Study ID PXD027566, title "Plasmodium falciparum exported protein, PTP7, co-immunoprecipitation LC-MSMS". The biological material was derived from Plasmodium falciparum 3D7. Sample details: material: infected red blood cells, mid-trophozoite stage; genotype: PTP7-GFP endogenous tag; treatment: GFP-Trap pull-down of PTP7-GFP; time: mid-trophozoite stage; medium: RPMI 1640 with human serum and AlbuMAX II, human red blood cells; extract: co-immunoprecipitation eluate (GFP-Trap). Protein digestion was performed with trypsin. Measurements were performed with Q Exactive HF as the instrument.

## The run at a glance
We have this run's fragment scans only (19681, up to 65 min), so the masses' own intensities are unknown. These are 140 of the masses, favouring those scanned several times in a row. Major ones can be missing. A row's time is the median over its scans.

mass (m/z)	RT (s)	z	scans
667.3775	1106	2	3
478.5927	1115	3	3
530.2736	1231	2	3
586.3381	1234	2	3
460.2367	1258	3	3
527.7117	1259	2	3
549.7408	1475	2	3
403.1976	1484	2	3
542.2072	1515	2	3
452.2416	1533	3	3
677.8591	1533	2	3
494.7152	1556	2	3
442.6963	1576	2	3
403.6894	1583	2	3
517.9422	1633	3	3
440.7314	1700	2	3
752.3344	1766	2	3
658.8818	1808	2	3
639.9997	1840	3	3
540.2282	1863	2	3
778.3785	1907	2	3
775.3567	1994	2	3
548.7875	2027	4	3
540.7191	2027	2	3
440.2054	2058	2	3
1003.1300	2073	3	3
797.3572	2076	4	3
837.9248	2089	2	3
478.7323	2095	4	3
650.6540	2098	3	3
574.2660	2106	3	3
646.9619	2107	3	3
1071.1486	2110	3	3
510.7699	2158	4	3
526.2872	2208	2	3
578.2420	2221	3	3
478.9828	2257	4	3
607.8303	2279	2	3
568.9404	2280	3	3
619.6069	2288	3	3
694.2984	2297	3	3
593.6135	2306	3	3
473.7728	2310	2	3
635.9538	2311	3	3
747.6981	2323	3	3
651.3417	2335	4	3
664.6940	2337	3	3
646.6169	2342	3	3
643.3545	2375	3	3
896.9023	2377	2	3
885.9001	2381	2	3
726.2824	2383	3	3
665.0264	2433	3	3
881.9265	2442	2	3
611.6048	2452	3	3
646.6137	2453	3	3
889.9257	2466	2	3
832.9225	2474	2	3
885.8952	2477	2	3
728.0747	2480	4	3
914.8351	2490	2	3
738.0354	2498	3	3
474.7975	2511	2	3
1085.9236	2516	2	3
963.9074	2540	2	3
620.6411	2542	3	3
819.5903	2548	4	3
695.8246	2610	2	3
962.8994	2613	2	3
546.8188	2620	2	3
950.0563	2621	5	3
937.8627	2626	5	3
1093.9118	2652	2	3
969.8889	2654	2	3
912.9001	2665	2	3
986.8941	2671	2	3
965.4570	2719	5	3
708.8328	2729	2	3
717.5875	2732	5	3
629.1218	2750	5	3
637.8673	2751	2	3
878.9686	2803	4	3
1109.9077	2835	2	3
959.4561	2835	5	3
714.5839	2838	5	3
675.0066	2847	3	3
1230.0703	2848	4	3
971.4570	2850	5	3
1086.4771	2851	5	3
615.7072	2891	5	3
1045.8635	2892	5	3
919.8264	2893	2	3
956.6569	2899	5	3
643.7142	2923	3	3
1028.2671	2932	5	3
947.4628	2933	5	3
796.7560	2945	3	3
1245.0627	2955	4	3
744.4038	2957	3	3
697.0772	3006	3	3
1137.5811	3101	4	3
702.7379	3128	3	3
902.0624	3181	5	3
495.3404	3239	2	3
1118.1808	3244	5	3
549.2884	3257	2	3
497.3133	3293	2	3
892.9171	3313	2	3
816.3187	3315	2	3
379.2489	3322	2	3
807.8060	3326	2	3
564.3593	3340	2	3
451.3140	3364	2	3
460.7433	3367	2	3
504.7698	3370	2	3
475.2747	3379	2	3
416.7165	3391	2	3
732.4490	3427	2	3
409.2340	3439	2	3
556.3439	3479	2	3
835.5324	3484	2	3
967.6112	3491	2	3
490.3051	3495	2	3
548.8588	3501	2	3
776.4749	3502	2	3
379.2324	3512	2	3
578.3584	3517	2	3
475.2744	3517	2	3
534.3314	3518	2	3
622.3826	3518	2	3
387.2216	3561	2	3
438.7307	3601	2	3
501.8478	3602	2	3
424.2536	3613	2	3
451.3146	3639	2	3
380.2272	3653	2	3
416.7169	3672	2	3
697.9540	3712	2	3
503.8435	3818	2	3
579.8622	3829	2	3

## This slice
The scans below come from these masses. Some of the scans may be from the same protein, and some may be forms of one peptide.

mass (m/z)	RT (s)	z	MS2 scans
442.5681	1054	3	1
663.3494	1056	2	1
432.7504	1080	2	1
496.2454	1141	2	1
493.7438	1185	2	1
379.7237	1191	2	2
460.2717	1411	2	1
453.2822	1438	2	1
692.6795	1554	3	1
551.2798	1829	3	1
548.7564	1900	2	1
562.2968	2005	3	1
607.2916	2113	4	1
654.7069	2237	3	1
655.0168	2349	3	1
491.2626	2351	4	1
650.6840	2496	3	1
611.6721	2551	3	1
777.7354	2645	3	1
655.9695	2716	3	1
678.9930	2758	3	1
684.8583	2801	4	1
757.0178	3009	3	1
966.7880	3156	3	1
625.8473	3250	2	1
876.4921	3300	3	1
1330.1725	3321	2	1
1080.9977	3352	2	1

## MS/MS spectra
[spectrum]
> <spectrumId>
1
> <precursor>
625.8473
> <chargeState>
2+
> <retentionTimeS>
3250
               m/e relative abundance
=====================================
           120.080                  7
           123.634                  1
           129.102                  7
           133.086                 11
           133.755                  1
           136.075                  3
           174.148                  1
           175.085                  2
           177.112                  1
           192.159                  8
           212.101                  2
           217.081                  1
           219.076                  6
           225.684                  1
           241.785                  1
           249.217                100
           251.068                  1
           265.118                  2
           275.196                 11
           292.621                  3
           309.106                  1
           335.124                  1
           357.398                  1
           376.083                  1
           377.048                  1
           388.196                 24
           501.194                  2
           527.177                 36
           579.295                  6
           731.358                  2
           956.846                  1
Peptide call: unknown

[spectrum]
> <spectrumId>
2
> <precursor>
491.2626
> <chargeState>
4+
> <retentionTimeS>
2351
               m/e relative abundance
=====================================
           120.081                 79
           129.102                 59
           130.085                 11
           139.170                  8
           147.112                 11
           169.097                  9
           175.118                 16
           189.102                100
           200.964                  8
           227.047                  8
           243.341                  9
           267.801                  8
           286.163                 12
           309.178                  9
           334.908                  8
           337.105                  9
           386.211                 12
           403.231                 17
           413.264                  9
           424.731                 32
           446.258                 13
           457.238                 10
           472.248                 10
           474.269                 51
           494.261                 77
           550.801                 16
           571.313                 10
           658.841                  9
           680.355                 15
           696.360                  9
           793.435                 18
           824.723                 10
Peptide call: RVFAFATHGLFSGPAIDR (fairly high, 90%)
From: ribose-phosphate diphosphokinase (PF3D7_1325100, Q8IE67)
Fragment annotation: b2-NH3++ 120.081, int PA 169.097, y1 175.118, y5++ 286.163, y3 403.231, y4-NH3 457.238, y4 474.269, b9++ 494.261, b10++ 550.801, y5 571.313, b12-H2O++ 658.841, b13++ 696.360, b7 793.435

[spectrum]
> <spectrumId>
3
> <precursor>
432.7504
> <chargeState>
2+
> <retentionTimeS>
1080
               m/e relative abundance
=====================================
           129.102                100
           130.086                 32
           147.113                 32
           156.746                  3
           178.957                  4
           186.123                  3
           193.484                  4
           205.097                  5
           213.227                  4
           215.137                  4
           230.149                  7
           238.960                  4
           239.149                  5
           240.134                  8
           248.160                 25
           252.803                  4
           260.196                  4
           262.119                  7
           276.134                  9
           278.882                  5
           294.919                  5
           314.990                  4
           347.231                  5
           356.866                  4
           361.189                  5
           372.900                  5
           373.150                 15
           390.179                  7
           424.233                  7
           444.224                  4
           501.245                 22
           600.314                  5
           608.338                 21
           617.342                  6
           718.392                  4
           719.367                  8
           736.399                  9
Peptide call: KQFNVTK (high, 99%)
From: V-type proton ATPase subunit E, putative (PF3D7_0934500, Q8I2H3)
Fragment annotation: y1-H2O 129.102, y1-NH3 130.086, y1 147.113, y2-H2O 230.149, b2-H2O 239.149, b2-NH3 240.134, y2 248.160, int FN 262.119, int QF 276.134, y3 347.231, int FNV 361.189, int QFN 390.179, precursor-NH3++ 424.233, b4-NH3 501.245, b5-NH3 600.314, y5 608.338, b5 617.342, b6 718.392, y6-NH3 719.367, y6 736.399

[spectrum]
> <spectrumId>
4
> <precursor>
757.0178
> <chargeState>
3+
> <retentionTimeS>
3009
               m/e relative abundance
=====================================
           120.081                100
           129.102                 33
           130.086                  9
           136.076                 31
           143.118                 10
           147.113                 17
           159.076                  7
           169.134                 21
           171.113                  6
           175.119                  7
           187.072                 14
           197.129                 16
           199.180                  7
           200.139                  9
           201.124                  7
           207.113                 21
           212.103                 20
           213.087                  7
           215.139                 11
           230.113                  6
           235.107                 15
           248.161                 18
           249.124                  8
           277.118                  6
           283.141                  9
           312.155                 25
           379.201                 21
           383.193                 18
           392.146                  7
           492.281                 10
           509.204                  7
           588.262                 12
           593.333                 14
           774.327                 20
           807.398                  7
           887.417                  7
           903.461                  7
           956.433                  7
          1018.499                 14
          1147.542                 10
Peptide call: ADSKGEGEISFEDFYTIMTK at M+1 (high, 99%)
From: Centrin-2 (PF3D7_1446600, Q8IL07)
Fragment annotation: immonium F 120.081, y1-H2O 129.102, y1-NH3 130.086, immonium Y 136.076, y1 147.113, a2 159.076, b2 187.072, int TI-H2O 197.129, int IS 201.124, int SF-CO 207.113, int TI 215.139, b5++ 230.113, int SF 235.107, y2 248.161, int FE-CO 249.124, int FE 277.118, y3 379.201, int FED 392.146, y4 492.281, b6 588.262, y5 593.333, b8 774.327, b9 887.417, y7 903.461, b10-H2O 956.433, y8 1018.499, y9 1147.542

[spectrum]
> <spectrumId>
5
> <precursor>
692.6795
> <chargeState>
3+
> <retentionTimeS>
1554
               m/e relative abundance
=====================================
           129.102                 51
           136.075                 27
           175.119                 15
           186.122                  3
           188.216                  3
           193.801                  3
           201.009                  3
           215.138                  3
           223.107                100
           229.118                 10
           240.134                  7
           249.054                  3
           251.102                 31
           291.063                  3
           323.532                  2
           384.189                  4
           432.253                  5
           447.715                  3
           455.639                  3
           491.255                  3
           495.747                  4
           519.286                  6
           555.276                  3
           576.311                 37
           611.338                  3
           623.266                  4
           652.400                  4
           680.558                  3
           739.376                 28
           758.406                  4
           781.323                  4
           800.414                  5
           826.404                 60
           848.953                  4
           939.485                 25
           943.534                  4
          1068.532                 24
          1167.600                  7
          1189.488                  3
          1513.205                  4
Peptide call: SYEKDGTKVEISYGSGTVR (high, 99%)
From: Plasmepsin IV (PMIV, Q8IM16)
Fragment annotation: immonium Y 136.075, y1 175.119, a2 223.107, int VE 229.118, b2 251.102, y4 432.253, b9-H2O++ 495.747, y5 519.286, y6 576.311, b5 623.266, y7 739.376, y8 826.404, y16++ 848.953, y9 939.485, y10 1068.532, y11 1167.600

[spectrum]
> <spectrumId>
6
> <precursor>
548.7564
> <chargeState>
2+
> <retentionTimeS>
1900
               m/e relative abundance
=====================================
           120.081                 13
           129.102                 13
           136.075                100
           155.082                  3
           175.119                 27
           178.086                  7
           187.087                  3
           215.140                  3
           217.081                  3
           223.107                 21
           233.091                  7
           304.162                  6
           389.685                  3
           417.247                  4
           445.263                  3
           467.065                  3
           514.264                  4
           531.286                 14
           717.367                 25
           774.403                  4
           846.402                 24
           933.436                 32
Peptide call: YSEWNLER (high, 99%)
From: non-specific serine/threonine protein kinase (PF3D7_1039000, Q8IJ21)
Fragment annotation: immonium Y 136.075, y1 175.119, int SE 217.081, a2 223.107, b2-H2O 233.091, y2 304.162, y3 417.247, y4-NH3 514.264, y4 531.286, y5 717.367, y6 846.402, y7 933.436

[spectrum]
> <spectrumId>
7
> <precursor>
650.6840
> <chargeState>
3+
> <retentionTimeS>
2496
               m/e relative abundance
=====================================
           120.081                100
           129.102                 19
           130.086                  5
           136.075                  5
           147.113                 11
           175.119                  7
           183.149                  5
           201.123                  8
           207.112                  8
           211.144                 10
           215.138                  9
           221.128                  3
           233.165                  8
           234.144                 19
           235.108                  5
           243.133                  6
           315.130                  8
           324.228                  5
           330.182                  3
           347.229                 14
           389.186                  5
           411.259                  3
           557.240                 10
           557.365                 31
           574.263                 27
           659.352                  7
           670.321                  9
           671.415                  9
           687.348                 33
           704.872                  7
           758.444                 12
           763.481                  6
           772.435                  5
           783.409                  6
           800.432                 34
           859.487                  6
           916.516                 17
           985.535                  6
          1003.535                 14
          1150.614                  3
Peptide call: KMENAILFSGTSNPLLSK (high, 99%)
From: ribose-phosphate diphosphokinase (PF3D7_1325100, Q8IE67)
Fragment annotation: immonium F 120.081, y1-H2O 129.102, y1-NH3 130.086, y1 147.113, int PL-CO 183.149, int LS 201.123, int FS-CO 207.112, int PL 211.144, y2 234.144, int FS 235.108, int ENA 315.130, int PLL 324.228, y3 347.229, b3 389.186, int PLLS 411.259, b5-NH3 557.240, y5 557.365, b5 574.263, a6 659.352, b6-NH3 670.321, y6 671.415, b6 687.348, y7 758.444, y15-H2O++ 772.435, b7-NH3 783.409, b7 800.432, y8 859.487, y9 916.516, y10-H2O 985.535, y10 1003.535, y11 1150.614

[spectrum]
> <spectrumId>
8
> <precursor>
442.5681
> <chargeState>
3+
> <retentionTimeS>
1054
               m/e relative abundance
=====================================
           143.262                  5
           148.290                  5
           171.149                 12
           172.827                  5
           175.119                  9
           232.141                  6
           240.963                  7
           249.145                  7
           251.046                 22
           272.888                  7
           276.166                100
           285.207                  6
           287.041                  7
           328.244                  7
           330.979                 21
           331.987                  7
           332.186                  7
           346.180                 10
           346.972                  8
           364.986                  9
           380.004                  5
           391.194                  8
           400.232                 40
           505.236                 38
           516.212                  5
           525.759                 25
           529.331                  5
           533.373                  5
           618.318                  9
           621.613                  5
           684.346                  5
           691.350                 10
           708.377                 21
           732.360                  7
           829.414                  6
Peptide call: KRDPPNINDTR (high, 99%)
From: Uncharacterized protein (PF3D7_1445700, Q8IL16)
Fragment annotation: y1 175.119, b4++ 249.145, y2 276.166, b6-NH3++ 346.180, y3 391.194, b3 400.232, y4 505.236, y5 618.318, b6-NH3 691.350, b6 708.377, y6 732.360, y7 829.414

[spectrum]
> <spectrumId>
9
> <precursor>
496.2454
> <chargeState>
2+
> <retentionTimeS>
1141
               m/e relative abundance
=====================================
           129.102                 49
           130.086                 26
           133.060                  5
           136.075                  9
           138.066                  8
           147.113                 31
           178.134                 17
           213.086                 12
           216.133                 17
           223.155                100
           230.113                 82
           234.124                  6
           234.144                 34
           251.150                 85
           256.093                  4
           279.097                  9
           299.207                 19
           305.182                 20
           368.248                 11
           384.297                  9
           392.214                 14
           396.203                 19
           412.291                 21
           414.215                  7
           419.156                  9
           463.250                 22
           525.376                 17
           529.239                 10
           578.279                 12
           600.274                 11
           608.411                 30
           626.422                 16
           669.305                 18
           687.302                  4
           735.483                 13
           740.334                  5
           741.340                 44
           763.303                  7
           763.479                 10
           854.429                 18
Peptide call: HLYDASASK (high, 99%)
From: Plasmepsin IV (PMIV, Q8IM16)
Fragment annotation: y1-H2O 129.102, y1-NH3 130.086, immonium Y 136.075, y1 147.113, y2-H2O 216.133, a2 223.155, int ASA 230.113, y2 234.144, b2 251.150, int YD 279.097, y3 305.182, y4 392.214, b3-H2O 396.203, b3 414.215, y5 463.250, b4 529.239, y6 578.279, b5 600.274, b6-H2O 669.305, b6 687.302, b7-H2O 740.334, y7 741.340, y8 854.429

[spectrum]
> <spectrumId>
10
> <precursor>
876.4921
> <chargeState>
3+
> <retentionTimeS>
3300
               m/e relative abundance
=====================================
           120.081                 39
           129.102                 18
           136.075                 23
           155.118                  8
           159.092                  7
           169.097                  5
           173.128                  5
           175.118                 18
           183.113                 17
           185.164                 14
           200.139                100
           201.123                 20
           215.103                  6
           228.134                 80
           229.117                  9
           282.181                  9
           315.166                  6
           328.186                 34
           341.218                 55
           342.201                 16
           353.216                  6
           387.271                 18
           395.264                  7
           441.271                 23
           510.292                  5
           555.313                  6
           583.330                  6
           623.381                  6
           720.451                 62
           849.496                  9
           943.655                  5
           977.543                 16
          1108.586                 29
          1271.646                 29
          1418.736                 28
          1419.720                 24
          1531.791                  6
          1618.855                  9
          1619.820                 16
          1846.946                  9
Peptide call: NLIVDLIVQSLFYMQEPHVIVR at M+1 (fairly high, 90%)
From: V-type proton ATPase subunit E, putative (PF3D7_0934500, Q8I2H3)
Fragment annotation: immonium F 120.081, immonium Y 136.075, int SL-CO 173.128, y1 175.118, int SL-H2O 183.113, a2 200.139, int SL 201.123, int VD 215.103, b2 228.134, int DL 229.117, int VQS 315.166, int IVD 328.186, b3 341.218, int DLI 342.201, y3 387.271, int LIVD 441.271, b5 555.313, y6 720.451, y7 849.496, y8 977.543, y9 1108.586, y10 1271.646, y11 1418.736, y12 1531.791, y13 1618.855

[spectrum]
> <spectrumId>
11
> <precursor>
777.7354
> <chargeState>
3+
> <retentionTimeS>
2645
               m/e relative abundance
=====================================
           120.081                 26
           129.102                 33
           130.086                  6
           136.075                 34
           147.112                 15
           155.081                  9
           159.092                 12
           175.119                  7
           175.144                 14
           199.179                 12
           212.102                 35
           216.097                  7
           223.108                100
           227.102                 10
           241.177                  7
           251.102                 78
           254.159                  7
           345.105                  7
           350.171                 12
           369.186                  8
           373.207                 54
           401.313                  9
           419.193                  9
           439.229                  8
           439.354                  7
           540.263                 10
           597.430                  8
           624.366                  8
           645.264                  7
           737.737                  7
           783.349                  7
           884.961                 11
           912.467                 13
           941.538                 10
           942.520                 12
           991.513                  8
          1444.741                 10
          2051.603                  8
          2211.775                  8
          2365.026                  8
Peptide call: SYVVNPNIFGEAKPVDIDPEK (fairly high, 90%)
From: RNA-binding protein, putative (PF3D7_1110400, Q8IIQ7)
Fragment annotation: immonium F 120.081, y1-H2O 129.102, y1-NH3 130.086, immonium Y 136.075, y1 147.112, int NP 212.102, a2 223.108, int PE 227.102, b2 251.102, b3 350.171, y3 373.207, int NPNI 439.229, int PVDID 540.263, y16++ 884.961, y8 912.467, y18++ 991.513, y13 1444.741

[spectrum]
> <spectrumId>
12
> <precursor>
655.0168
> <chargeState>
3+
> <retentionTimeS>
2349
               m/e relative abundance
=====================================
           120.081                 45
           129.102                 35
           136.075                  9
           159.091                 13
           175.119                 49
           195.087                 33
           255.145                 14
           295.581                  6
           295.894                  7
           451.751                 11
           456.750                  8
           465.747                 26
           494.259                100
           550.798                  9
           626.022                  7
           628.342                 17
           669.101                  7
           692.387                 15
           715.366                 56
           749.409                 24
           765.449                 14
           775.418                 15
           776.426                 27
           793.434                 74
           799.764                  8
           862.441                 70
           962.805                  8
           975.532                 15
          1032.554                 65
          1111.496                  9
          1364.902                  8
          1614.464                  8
Peptide call: RVFAFATHGLFSGPAIDR at M+1 (fairly high, 90%)
From: ribose-phosphate diphosphokinase (PF3D7_1325100, Q8IE67)
Fragment annotation: b2-NH3++ 120.081, y1 175.119, int HG 195.087, b8-H2O++ 456.750, b8++ 465.747, b9++ 494.259, b10++ 550.798, y6 628.342, b6 692.387, y7 715.366, b7-H2O 775.418, b7-H2O M+1 776.426, b7 793.434, y8 862.441, y9 975.532, y10 1032.554

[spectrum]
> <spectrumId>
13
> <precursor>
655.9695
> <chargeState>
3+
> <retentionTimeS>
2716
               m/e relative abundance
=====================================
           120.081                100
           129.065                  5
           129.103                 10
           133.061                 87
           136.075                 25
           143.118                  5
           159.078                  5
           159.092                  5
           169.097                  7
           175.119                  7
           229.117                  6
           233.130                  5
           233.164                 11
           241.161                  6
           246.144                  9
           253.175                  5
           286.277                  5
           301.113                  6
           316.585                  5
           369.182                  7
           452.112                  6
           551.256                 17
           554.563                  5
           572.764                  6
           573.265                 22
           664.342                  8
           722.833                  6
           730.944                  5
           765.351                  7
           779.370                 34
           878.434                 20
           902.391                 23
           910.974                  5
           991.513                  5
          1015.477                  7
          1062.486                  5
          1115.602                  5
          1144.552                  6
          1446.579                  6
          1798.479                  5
Peptide call: no reliable match

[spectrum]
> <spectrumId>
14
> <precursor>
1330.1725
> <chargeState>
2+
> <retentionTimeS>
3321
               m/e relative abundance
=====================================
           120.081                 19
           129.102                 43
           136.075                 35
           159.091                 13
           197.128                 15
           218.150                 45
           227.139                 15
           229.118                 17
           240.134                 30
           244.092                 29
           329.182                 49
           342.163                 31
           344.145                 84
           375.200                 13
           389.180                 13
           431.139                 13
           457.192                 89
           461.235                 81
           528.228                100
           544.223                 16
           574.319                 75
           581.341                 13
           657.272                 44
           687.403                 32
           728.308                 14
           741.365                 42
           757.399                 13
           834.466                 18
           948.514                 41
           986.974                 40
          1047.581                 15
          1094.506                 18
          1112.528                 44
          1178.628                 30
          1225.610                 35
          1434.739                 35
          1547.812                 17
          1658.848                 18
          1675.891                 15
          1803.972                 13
Peptide call: [+42.0106]-ALDDAEAQKQIQQMVNFILNEAK (high, 99%)
From: V-type proton ATPase subunit E, putative (PF3D7_0934500, Q8I2H3)
Fragment annotation: immonium F 120.081, y1-H2O 129.102, y2 218.150, b2 227.139, int LD 229.118, int NE 244.092, y3-H2O 329.182, b3 342.163, int LDD 344.145, int NFI 375.200, int DDAE 431.139, b4 457.192, y4 461.235, b5 528.228, y5 574.319, b6 657.272, y6 687.403, b7 728.308, b13++ 741.365, y7 834.466, y8 948.514, b17++ 986.974, y9 1047.581, b10-H2O 1094.506, b10 1112.528, y10 1178.628, b11 1225.610, y12 1434.739, y13 1547.812, y14-NH3 1658.848, y14 1675.891, y15 1803.972

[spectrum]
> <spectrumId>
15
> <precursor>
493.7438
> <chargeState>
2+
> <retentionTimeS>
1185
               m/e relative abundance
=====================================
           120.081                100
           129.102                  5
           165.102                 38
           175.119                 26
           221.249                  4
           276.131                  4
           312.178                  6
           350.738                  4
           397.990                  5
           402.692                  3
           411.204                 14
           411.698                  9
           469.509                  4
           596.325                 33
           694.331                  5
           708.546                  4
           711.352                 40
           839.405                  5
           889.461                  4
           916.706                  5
Peptide call: FQDGLNHR (high, 99%)
From: ribose-phosphate diphosphokinase (PF3D7_1325100, Q8IE67)
Fragment annotation: immonium F 120.081, y1 175.119, b2 276.131, y2 312.178, y7-H2O++ 411.204, y7-NH3++ 411.698, y5 596.325, y6-NH3 694.331, y6 711.352, y7 839.405

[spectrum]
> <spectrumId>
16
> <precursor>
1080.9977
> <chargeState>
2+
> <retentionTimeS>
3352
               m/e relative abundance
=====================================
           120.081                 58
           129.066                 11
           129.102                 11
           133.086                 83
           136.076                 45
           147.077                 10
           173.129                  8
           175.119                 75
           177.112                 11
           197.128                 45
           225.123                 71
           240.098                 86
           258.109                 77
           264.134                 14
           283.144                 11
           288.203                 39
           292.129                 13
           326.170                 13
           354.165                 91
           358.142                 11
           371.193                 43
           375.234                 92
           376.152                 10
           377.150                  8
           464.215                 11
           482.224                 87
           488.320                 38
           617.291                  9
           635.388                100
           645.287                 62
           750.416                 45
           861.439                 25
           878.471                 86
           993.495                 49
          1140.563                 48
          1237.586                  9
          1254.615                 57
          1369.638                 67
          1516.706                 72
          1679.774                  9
Peptide call: [-17.0265]-QLEQYFDNFDQDFLSLR (high, 99%)
From: V-type proton ATPase catalytic subunit A (vapA, Q76NM6)
Fragment annotation: immonium F 120.081, immonium Y 136.076, y1 175.119, a2 197.128, b2 225.123, int EQ-H2O 240.098, int EQ 258.109, int QY-CO 264.134, y2 288.203, int QY 292.129, a3 326.170, b3 354.165, int LEQ 371.193, y3 375.234, b4-H2O 464.215, b4 482.224, y4 488.320, a5 617.291, y5 635.388, b5 645.287, y6 750.416, y7-NH3 861.439, y7 878.471, y8 993.495, y9 1140.563, y10-NH3 1237.586, y10 1254.615, y11 1369.638, y12 1516.706, y13 1679.774

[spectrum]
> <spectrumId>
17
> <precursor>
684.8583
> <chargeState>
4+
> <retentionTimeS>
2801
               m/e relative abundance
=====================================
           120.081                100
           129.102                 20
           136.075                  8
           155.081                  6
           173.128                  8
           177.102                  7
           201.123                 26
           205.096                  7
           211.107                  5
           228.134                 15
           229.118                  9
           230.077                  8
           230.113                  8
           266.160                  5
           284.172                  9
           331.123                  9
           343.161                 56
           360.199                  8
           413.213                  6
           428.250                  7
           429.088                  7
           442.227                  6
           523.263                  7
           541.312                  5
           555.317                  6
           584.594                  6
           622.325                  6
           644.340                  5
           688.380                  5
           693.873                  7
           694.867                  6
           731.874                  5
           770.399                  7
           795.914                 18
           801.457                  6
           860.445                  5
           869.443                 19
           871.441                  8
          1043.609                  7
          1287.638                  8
Peptide call: LNDIVTGGDIFGFVDENKLFKEHK at M+1 (high, 99%)
From: V-type proton ATPase catalytic subunit A (vapA, Q76NM6)
Fragment annotation: immonium F 120.081, y1-H2O 129.102, int VT-CO 173.128, int FG-CO 177.102, int VT 201.123, int FG 205.096, b2-NH3 211.107, b2 228.134, int DI 229.118, int ND 230.077, y2-H2O 266.160, y2 284.172, int TGGD 331.123, b3 343.161, y3 413.213, int NDIV 442.227, y4 541.312, b5 555.317, y10++ 644.340, y5 688.380, y11++ 693.873, b8 770.399, y13++ 795.914, y6 801.457, y14-H2O++ 860.445, y14++ 869.443, y8 1043.609

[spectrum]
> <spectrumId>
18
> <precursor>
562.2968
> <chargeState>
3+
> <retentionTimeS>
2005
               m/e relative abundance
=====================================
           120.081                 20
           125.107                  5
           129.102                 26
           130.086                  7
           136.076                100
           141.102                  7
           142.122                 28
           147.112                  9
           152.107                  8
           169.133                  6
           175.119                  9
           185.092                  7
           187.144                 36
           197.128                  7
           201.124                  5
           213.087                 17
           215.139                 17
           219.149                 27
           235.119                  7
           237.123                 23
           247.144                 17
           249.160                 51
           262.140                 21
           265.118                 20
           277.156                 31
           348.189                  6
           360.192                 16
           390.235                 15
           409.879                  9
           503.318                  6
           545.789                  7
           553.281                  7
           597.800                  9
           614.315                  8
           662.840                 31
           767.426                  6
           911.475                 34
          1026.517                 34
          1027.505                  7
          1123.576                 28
Peptide call: LTYIAPDGSYTLKDK (high, 99%)
From: V-type proton ATPase catalytic subunit A (vapA, Q76NM6)
Fragment annotation: y1-H2O 129.102, y1-NH3 130.086, immonium Y 136.076, y1 147.112, int PD-CO 185.092, a2 187.144, b2-H2O 197.128, int PD 213.087, b2 215.139, int TY-CO 237.123, int YI-CO 249.160, y2 262.140, int TY 265.118, int YI 277.156, int YIA 348.189, b3-H2O 360.192, y3 390.235, y4 503.318, y10-H2O++ 553.281, y11++ 597.800, y6 767.426, y8 911.475, y9 1026.517, y10 1123.576

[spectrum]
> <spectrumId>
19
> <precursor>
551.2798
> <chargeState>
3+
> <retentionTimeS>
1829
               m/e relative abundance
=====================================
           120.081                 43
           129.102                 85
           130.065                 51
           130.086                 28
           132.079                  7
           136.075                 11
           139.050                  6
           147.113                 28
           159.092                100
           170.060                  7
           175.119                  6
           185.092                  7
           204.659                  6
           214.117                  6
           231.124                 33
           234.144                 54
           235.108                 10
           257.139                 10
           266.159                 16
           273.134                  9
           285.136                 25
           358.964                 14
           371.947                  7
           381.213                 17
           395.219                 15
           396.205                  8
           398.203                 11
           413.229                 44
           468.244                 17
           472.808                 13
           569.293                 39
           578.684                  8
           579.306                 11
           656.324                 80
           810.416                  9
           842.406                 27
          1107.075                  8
Peptide call: KHFPSVNWSTSFSK (high, 99%)
From: V-type proton ATPase catalytic subunit A (vapA, Q76NM6)
Fragment annotation: immonium F 120.081, y1-H2O 129.102, y1-NH3 130.086, y1 147.113, immonium W 159.092, int PS 185.092, int VN 214.117, y2 234.144, int SF 235.108, int HF-CO 257.139, b2 266.159, int HF 285.136, y3 381.213, b3-H2O 395.219, b3-NH3 396.205, int PSVN 398.203, b3 413.229, y4 468.244, y5 569.293, b5-H2O 579.306, y6 656.324, y7 842.406

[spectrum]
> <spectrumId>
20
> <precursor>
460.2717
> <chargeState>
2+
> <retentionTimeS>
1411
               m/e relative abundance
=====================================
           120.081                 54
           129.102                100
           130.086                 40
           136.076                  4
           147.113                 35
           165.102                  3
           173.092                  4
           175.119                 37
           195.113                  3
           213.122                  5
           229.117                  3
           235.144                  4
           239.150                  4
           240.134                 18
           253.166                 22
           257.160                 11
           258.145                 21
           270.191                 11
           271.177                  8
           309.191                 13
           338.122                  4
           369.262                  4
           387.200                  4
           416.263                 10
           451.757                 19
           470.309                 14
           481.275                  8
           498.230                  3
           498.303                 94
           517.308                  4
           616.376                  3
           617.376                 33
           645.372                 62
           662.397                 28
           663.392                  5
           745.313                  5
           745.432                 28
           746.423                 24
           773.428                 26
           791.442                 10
Peptide call: IRVEFQK (fairly high, 95%)
From: V-type proton ATPase subunit E, putative (PF3D7_0934500, Q8I2H3)
Fragment annotation: immonium F 120.081, y1-H2O 129.102, y1-NH3 130.086, y1 147.113, int VE 229.117, b2-NH3 253.166, y2-H2O 257.160, y2-NH3 258.145, b2 270.191, b3 369.262, precursor-NH3++ 451.757, a4 470.309, b4-NH3 481.275, b4 498.303, a5 617.376, b5 645.372, a6 745.432, b6 773.428

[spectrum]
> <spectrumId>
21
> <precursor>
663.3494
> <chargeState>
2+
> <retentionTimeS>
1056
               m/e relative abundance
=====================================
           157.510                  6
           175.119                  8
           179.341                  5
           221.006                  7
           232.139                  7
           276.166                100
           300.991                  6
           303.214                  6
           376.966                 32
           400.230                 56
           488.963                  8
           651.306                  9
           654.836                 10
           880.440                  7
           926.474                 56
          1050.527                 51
The same neutral mass as scan 8, in a different charge state and at about the same time. The peaks in common include that scan's b3, y1 and y2.
Peptide call: KRDPPNINDTR (fairly high, 90%)
From: Uncharacterized protein (PF3D7_1445700, Q8IL16)
Fragment annotation: y1 175.119, y2 276.166, b3 400.230, int PPNIND 651.306, precursor-NH3++ 654.836, y8 926.474, b9 1050.527

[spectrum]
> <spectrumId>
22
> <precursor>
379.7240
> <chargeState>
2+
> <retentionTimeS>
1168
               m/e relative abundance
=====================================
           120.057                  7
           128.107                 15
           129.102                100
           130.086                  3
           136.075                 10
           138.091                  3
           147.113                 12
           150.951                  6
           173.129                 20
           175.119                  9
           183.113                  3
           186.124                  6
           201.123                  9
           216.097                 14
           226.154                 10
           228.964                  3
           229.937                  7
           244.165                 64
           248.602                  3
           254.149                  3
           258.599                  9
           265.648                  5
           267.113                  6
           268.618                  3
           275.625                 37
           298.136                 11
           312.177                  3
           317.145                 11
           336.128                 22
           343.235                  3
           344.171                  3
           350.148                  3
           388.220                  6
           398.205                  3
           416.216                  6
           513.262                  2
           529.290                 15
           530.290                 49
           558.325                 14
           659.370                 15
Peptide call: VTTNVPK (high, 98%)
From: Uncharacterized protein (PF3D7_1445700, Q8IL16)
Fragment annotation: y1-H2O 129.102, y1-NH3 130.086, y1 147.113, a2 173.129, b2-H2O 183.113, b2 201.123, y2-H2O 226.154, y2 244.165, int TTN 317.145, y3 343.235, a4 388.220, b4-H2O 398.205, b4 416.216, y5 558.325, y6 659.370

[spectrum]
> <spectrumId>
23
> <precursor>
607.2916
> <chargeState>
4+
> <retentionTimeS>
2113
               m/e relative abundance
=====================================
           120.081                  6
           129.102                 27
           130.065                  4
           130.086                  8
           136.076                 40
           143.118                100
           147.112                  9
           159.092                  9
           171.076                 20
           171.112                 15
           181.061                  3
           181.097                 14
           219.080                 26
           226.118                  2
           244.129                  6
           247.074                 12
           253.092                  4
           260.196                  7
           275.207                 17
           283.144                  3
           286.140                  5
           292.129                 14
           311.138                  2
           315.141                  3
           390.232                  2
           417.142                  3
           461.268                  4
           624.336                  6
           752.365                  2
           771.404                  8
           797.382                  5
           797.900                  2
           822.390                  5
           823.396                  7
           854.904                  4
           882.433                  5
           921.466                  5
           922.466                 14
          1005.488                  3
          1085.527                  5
Peptide call: GIDMTSLDHDKQWQFYADKK (high, 99%)
From: V-type proton ATPase catalytic subunit A (vapA, Q76NM6)
Fragment annotation: immonium F 120.081, y1-H2O 129.102, y1-NH3 130.086, immonium Y 136.076, a2 143.118, y1 147.112, immonium W 159.092, b2 171.112, int DM-CO 219.080, int DK 244.129, int DM 247.074, int DH 253.092, y2 275.207, int FY-CO 283.144, b3 286.140, int FY 311.138, y3 390.232, y4 461.268, y5 624.336, y6 771.404, y12++ 797.382, y13++ 854.904, y7-NH3 882.433, y16++ 1005.488, y8 1085.527

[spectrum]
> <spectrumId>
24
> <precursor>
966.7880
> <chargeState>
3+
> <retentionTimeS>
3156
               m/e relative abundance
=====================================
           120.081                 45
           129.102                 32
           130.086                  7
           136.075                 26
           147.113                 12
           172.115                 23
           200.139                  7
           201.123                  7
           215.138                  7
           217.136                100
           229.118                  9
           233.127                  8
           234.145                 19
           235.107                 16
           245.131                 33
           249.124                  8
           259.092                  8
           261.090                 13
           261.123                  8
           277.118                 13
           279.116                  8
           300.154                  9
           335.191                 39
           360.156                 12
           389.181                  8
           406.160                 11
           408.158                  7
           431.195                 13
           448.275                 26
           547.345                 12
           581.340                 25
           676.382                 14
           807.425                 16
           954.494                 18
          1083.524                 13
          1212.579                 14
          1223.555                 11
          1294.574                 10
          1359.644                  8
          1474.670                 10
Peptide call: MIADLEKDGYSSIDFEEFMEVITSK at M+1 (high, 99%)
From: Centrin-2 (PF3D7_1446600, Q8IL07)
Fragment annotation: immonium F 120.081, y1-H2O 129.102, y1-NH3 130.086, immonium Y 136.075, y1 147.113, int SI 201.123, int IT 215.138, a2 217.136, int DL 229.118, y2 234.145, b2 245.131, int FE-CO 249.124, int EE 259.092, int ME 261.090, int FE 277.118, int FM 279.116, int IAD 300.154, y3 335.191, int MEV 360.156, int FEE 406.160, int EFM 408.158, b4 431.195, y4 448.275, y5 547.345, y6 676.382, y7 807.425, y8 954.494, y10 1212.579, b11 1223.555, y11 1359.644, y12 1474.670

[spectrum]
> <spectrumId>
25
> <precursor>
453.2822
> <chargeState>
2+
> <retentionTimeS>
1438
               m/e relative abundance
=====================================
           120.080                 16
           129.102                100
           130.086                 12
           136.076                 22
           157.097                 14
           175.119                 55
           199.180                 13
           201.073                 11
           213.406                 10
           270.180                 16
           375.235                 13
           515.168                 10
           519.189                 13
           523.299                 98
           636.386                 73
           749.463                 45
Peptide call: GVILGYKR (high, 98%)
From: 60S ribosomal protein L35ae, putative (PF3D7_1142600, Q8IHT9)
Fragment annotation: a2 129.102, immonium Y 136.076, b2 157.097, y1 175.119, b3 270.180, y6++ 375.235, y4 523.299, y5 636.386, y6 749.463

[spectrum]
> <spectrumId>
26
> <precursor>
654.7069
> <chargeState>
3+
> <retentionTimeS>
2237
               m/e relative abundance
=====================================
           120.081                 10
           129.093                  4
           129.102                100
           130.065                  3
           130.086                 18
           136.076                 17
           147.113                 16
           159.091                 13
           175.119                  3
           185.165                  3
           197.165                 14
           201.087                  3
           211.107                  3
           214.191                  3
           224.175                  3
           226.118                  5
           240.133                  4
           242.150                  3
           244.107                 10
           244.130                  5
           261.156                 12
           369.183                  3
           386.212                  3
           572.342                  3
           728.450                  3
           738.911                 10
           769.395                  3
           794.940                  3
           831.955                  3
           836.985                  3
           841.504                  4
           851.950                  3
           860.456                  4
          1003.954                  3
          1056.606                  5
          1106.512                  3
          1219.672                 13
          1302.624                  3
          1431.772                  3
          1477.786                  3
Peptide call: KIGWGSIYNTLRPTINK at M+1 (high, 99%)
From: V-type proton ATPase catalytic subunit A (vapA, Q76NM6)
Fragment annotation: y1-H2O 129.102, y1-NH3 130.086, immonium Y 136.076, y1 147.113, immonium W 159.091, a2 214.191, b2-H2O 224.175, y2-NH3 244.130, y2 261.156, y5 572.342, y6 728.450, y13++ 738.911, y14++ 831.955, y15-NH3++ 851.950, y15++ 860.456, y9 1056.606, y10 1219.672

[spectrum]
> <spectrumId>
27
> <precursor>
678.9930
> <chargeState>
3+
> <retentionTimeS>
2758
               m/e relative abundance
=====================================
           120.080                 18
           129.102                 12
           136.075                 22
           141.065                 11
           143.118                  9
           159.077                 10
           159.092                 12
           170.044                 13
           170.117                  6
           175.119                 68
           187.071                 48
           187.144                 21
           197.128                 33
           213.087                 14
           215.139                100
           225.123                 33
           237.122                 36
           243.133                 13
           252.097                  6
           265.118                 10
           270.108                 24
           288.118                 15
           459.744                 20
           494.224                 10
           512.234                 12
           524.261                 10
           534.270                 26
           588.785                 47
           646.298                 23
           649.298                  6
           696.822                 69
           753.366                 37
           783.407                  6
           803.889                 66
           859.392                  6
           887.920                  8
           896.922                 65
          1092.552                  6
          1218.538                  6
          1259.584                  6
Peptide call: ELGETLTDEELRDMIDR (high, 99%)
From: Centrin-2 (PF3D7_1446600, Q8IL07)
Fragment annotation: int GE-CO 159.077, y1 175.119, int GE 187.071, a2 215.139, b2-H2O 225.123, b2 243.133, int GET-H2O 270.108, int GET 288.118, y7++ 459.744, b5-H2O 512.234, y8++ 524.261, y4 534.270, y9++ 588.785, y10++ 646.298, y5 649.298, y11++ 696.822, y12++ 753.366, y13++ 803.889, y15-H2O++ 887.920, y15++ 896.922

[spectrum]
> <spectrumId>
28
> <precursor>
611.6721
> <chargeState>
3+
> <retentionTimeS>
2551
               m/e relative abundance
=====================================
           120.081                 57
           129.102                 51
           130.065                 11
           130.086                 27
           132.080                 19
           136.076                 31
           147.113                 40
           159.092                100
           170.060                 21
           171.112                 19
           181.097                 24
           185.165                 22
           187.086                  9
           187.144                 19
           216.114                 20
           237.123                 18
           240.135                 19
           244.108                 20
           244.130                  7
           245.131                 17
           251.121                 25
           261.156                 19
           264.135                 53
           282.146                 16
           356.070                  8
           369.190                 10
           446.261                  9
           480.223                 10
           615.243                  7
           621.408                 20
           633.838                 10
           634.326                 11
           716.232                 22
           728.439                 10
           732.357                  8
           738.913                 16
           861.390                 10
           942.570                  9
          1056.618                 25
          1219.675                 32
Peptide call: IGWGSIYNTLRPTINK (high, 99%)
From: V-type proton ATPase catalytic subunit A (vapA, Q76NM6)
Fragment annotation: y1-H2O 129.102, y1-NH3 130.086, immonium Y 136.076, y1 147.113, immonium W 159.092, b2 171.112, y2-NH3 244.130, y2 261.156, y6 728.439, y13++ 738.913, y8 942.570, y9 1056.618, y10 1219.675

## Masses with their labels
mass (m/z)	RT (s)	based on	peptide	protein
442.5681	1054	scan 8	KRDPPNINDTR	Uncharacterized protein (Q8IL16)
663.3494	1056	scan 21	KRDPPNINDTR	Uncharacterized protein (Q8IL16)
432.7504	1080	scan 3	KQFNVTK	V-type proton ATPase subunit E, putative (Q8I2H3)
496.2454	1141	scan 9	HLYDASASK	PMIV
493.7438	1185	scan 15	FQDGLNHR	ribose-phosphate diphosphokinase (Q8IE67)
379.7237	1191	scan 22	VTTNVPK	Uncharacterized protein (Q8IL16)
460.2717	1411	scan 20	IRVEFQK	V-type proton ATPase subunit E, putative (Q8I2H3)
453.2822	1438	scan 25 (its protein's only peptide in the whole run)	GVILGYKR	60S ribosomal protein L35ae, putative (Q8IHT9) (rests on one peptide)
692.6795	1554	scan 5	SYEKDGTKVEISYGSGTVR	PMIV
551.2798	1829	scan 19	KHFPSVNWSTSFSK	vapA
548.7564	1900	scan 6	YSEWNLER	non-specific serine/threonine protein kinase (Q8IJ21)
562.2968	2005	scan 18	LTYIAPDGSYTLKDK	vapA
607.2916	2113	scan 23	GIDMTSLDHDKQWQFYADKK	vapA
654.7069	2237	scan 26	KIGWGSIYNTLRPTINK at M+1	vapA
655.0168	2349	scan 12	RVFAFATHGLFSGPAIDR at M+1	ribose-phosphate diphosphokinase (Q8IE67)
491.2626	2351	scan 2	RVFAFATHGLFSGPAIDR	ribose-phosphate diphosphokinase (Q8IE67)
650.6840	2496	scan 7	KMENAILFSGTSNPLLSK	ribose-phosphate diphosphokinase (Q8IE67)
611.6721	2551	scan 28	IGWGSIYNTLRPTINK	vapA
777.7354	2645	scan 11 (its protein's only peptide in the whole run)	SYVVNPNIFGEAKPVDIDPEK	RNA-binding protein, putative (Q8IIQ7) (rests on one peptide)
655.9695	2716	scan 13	unlabelled	-
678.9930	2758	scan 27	ELGETLTDEELRDMIDR	Centrin-2 (Q8IL07)
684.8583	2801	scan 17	LNDIVTGGDIFGFVDENKLFKEHK at M+1	vapA
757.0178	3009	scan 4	ADSKGEGEISFEDFYTIMTK at M+1	Centrin-2 (Q8IL07)
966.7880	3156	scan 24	MIADLEKDGYSSIDFEEFMEVITSK at M+1	Centrin-2 (Q8IL07)
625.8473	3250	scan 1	unlabelled	-
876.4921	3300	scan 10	NLIVDLIVQSLFYMQEPHVIVR at M+1	V-type proton ATPase subunit E, putative (Q8I2H3)
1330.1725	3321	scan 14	[+42.0106]-ALDDAEAQKQIQQMVNFILNEAK	V-type proton ATPase subunit E, putative (Q8I2H3)
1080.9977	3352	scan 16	[-17.0265]-QLEQYFDNFDQDFLSLR	vapA

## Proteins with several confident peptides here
- Scans 2, 7, 12 and 15: 3 peptides of ribose-phosphate diphosphokinase (PF3D7_1325100, Q8IE67). These scans cover residues 114-131, 295-302 and 363-380 of its 437 residues.
- Scans 3, 10, 14 and 20: 4 peptides of V-type proton ATPase subunit E, putative (PF3D7_0934500, Q8I2H3). These scans cover residues 2-24, 53-59, 114-135 and 161-167 of its 235 residues.
- Scans 4, 24 and 27: 3 peptides of Centrin-2 (PF3D7_1446600, Q8IL07). These scans cover residues 68-92 and 128-164 of its 168 residues.
- Scans 5 and 9: 2 peptides of Plasmepsin IV (PMIV, Q8IM16). These scans cover residues 177-204 of its 449 residues.
- Scans 8, 21 and 22: 2 peptides of Uncharacterized protein (PF3D7_1445700, Q8IL16). These scans cover residues 256-262 and 333-343 of its 351 residues.
- Scans 16, 17, 18, 19, 23, 26 and 28: 7 peptides of V-type proton ATPase catalytic subunit A (vapA, Q76NM6). These scans cover residues 114-133, 136-159, 170-184, 437-450, 454-470 and 558-574 of its 611 residues.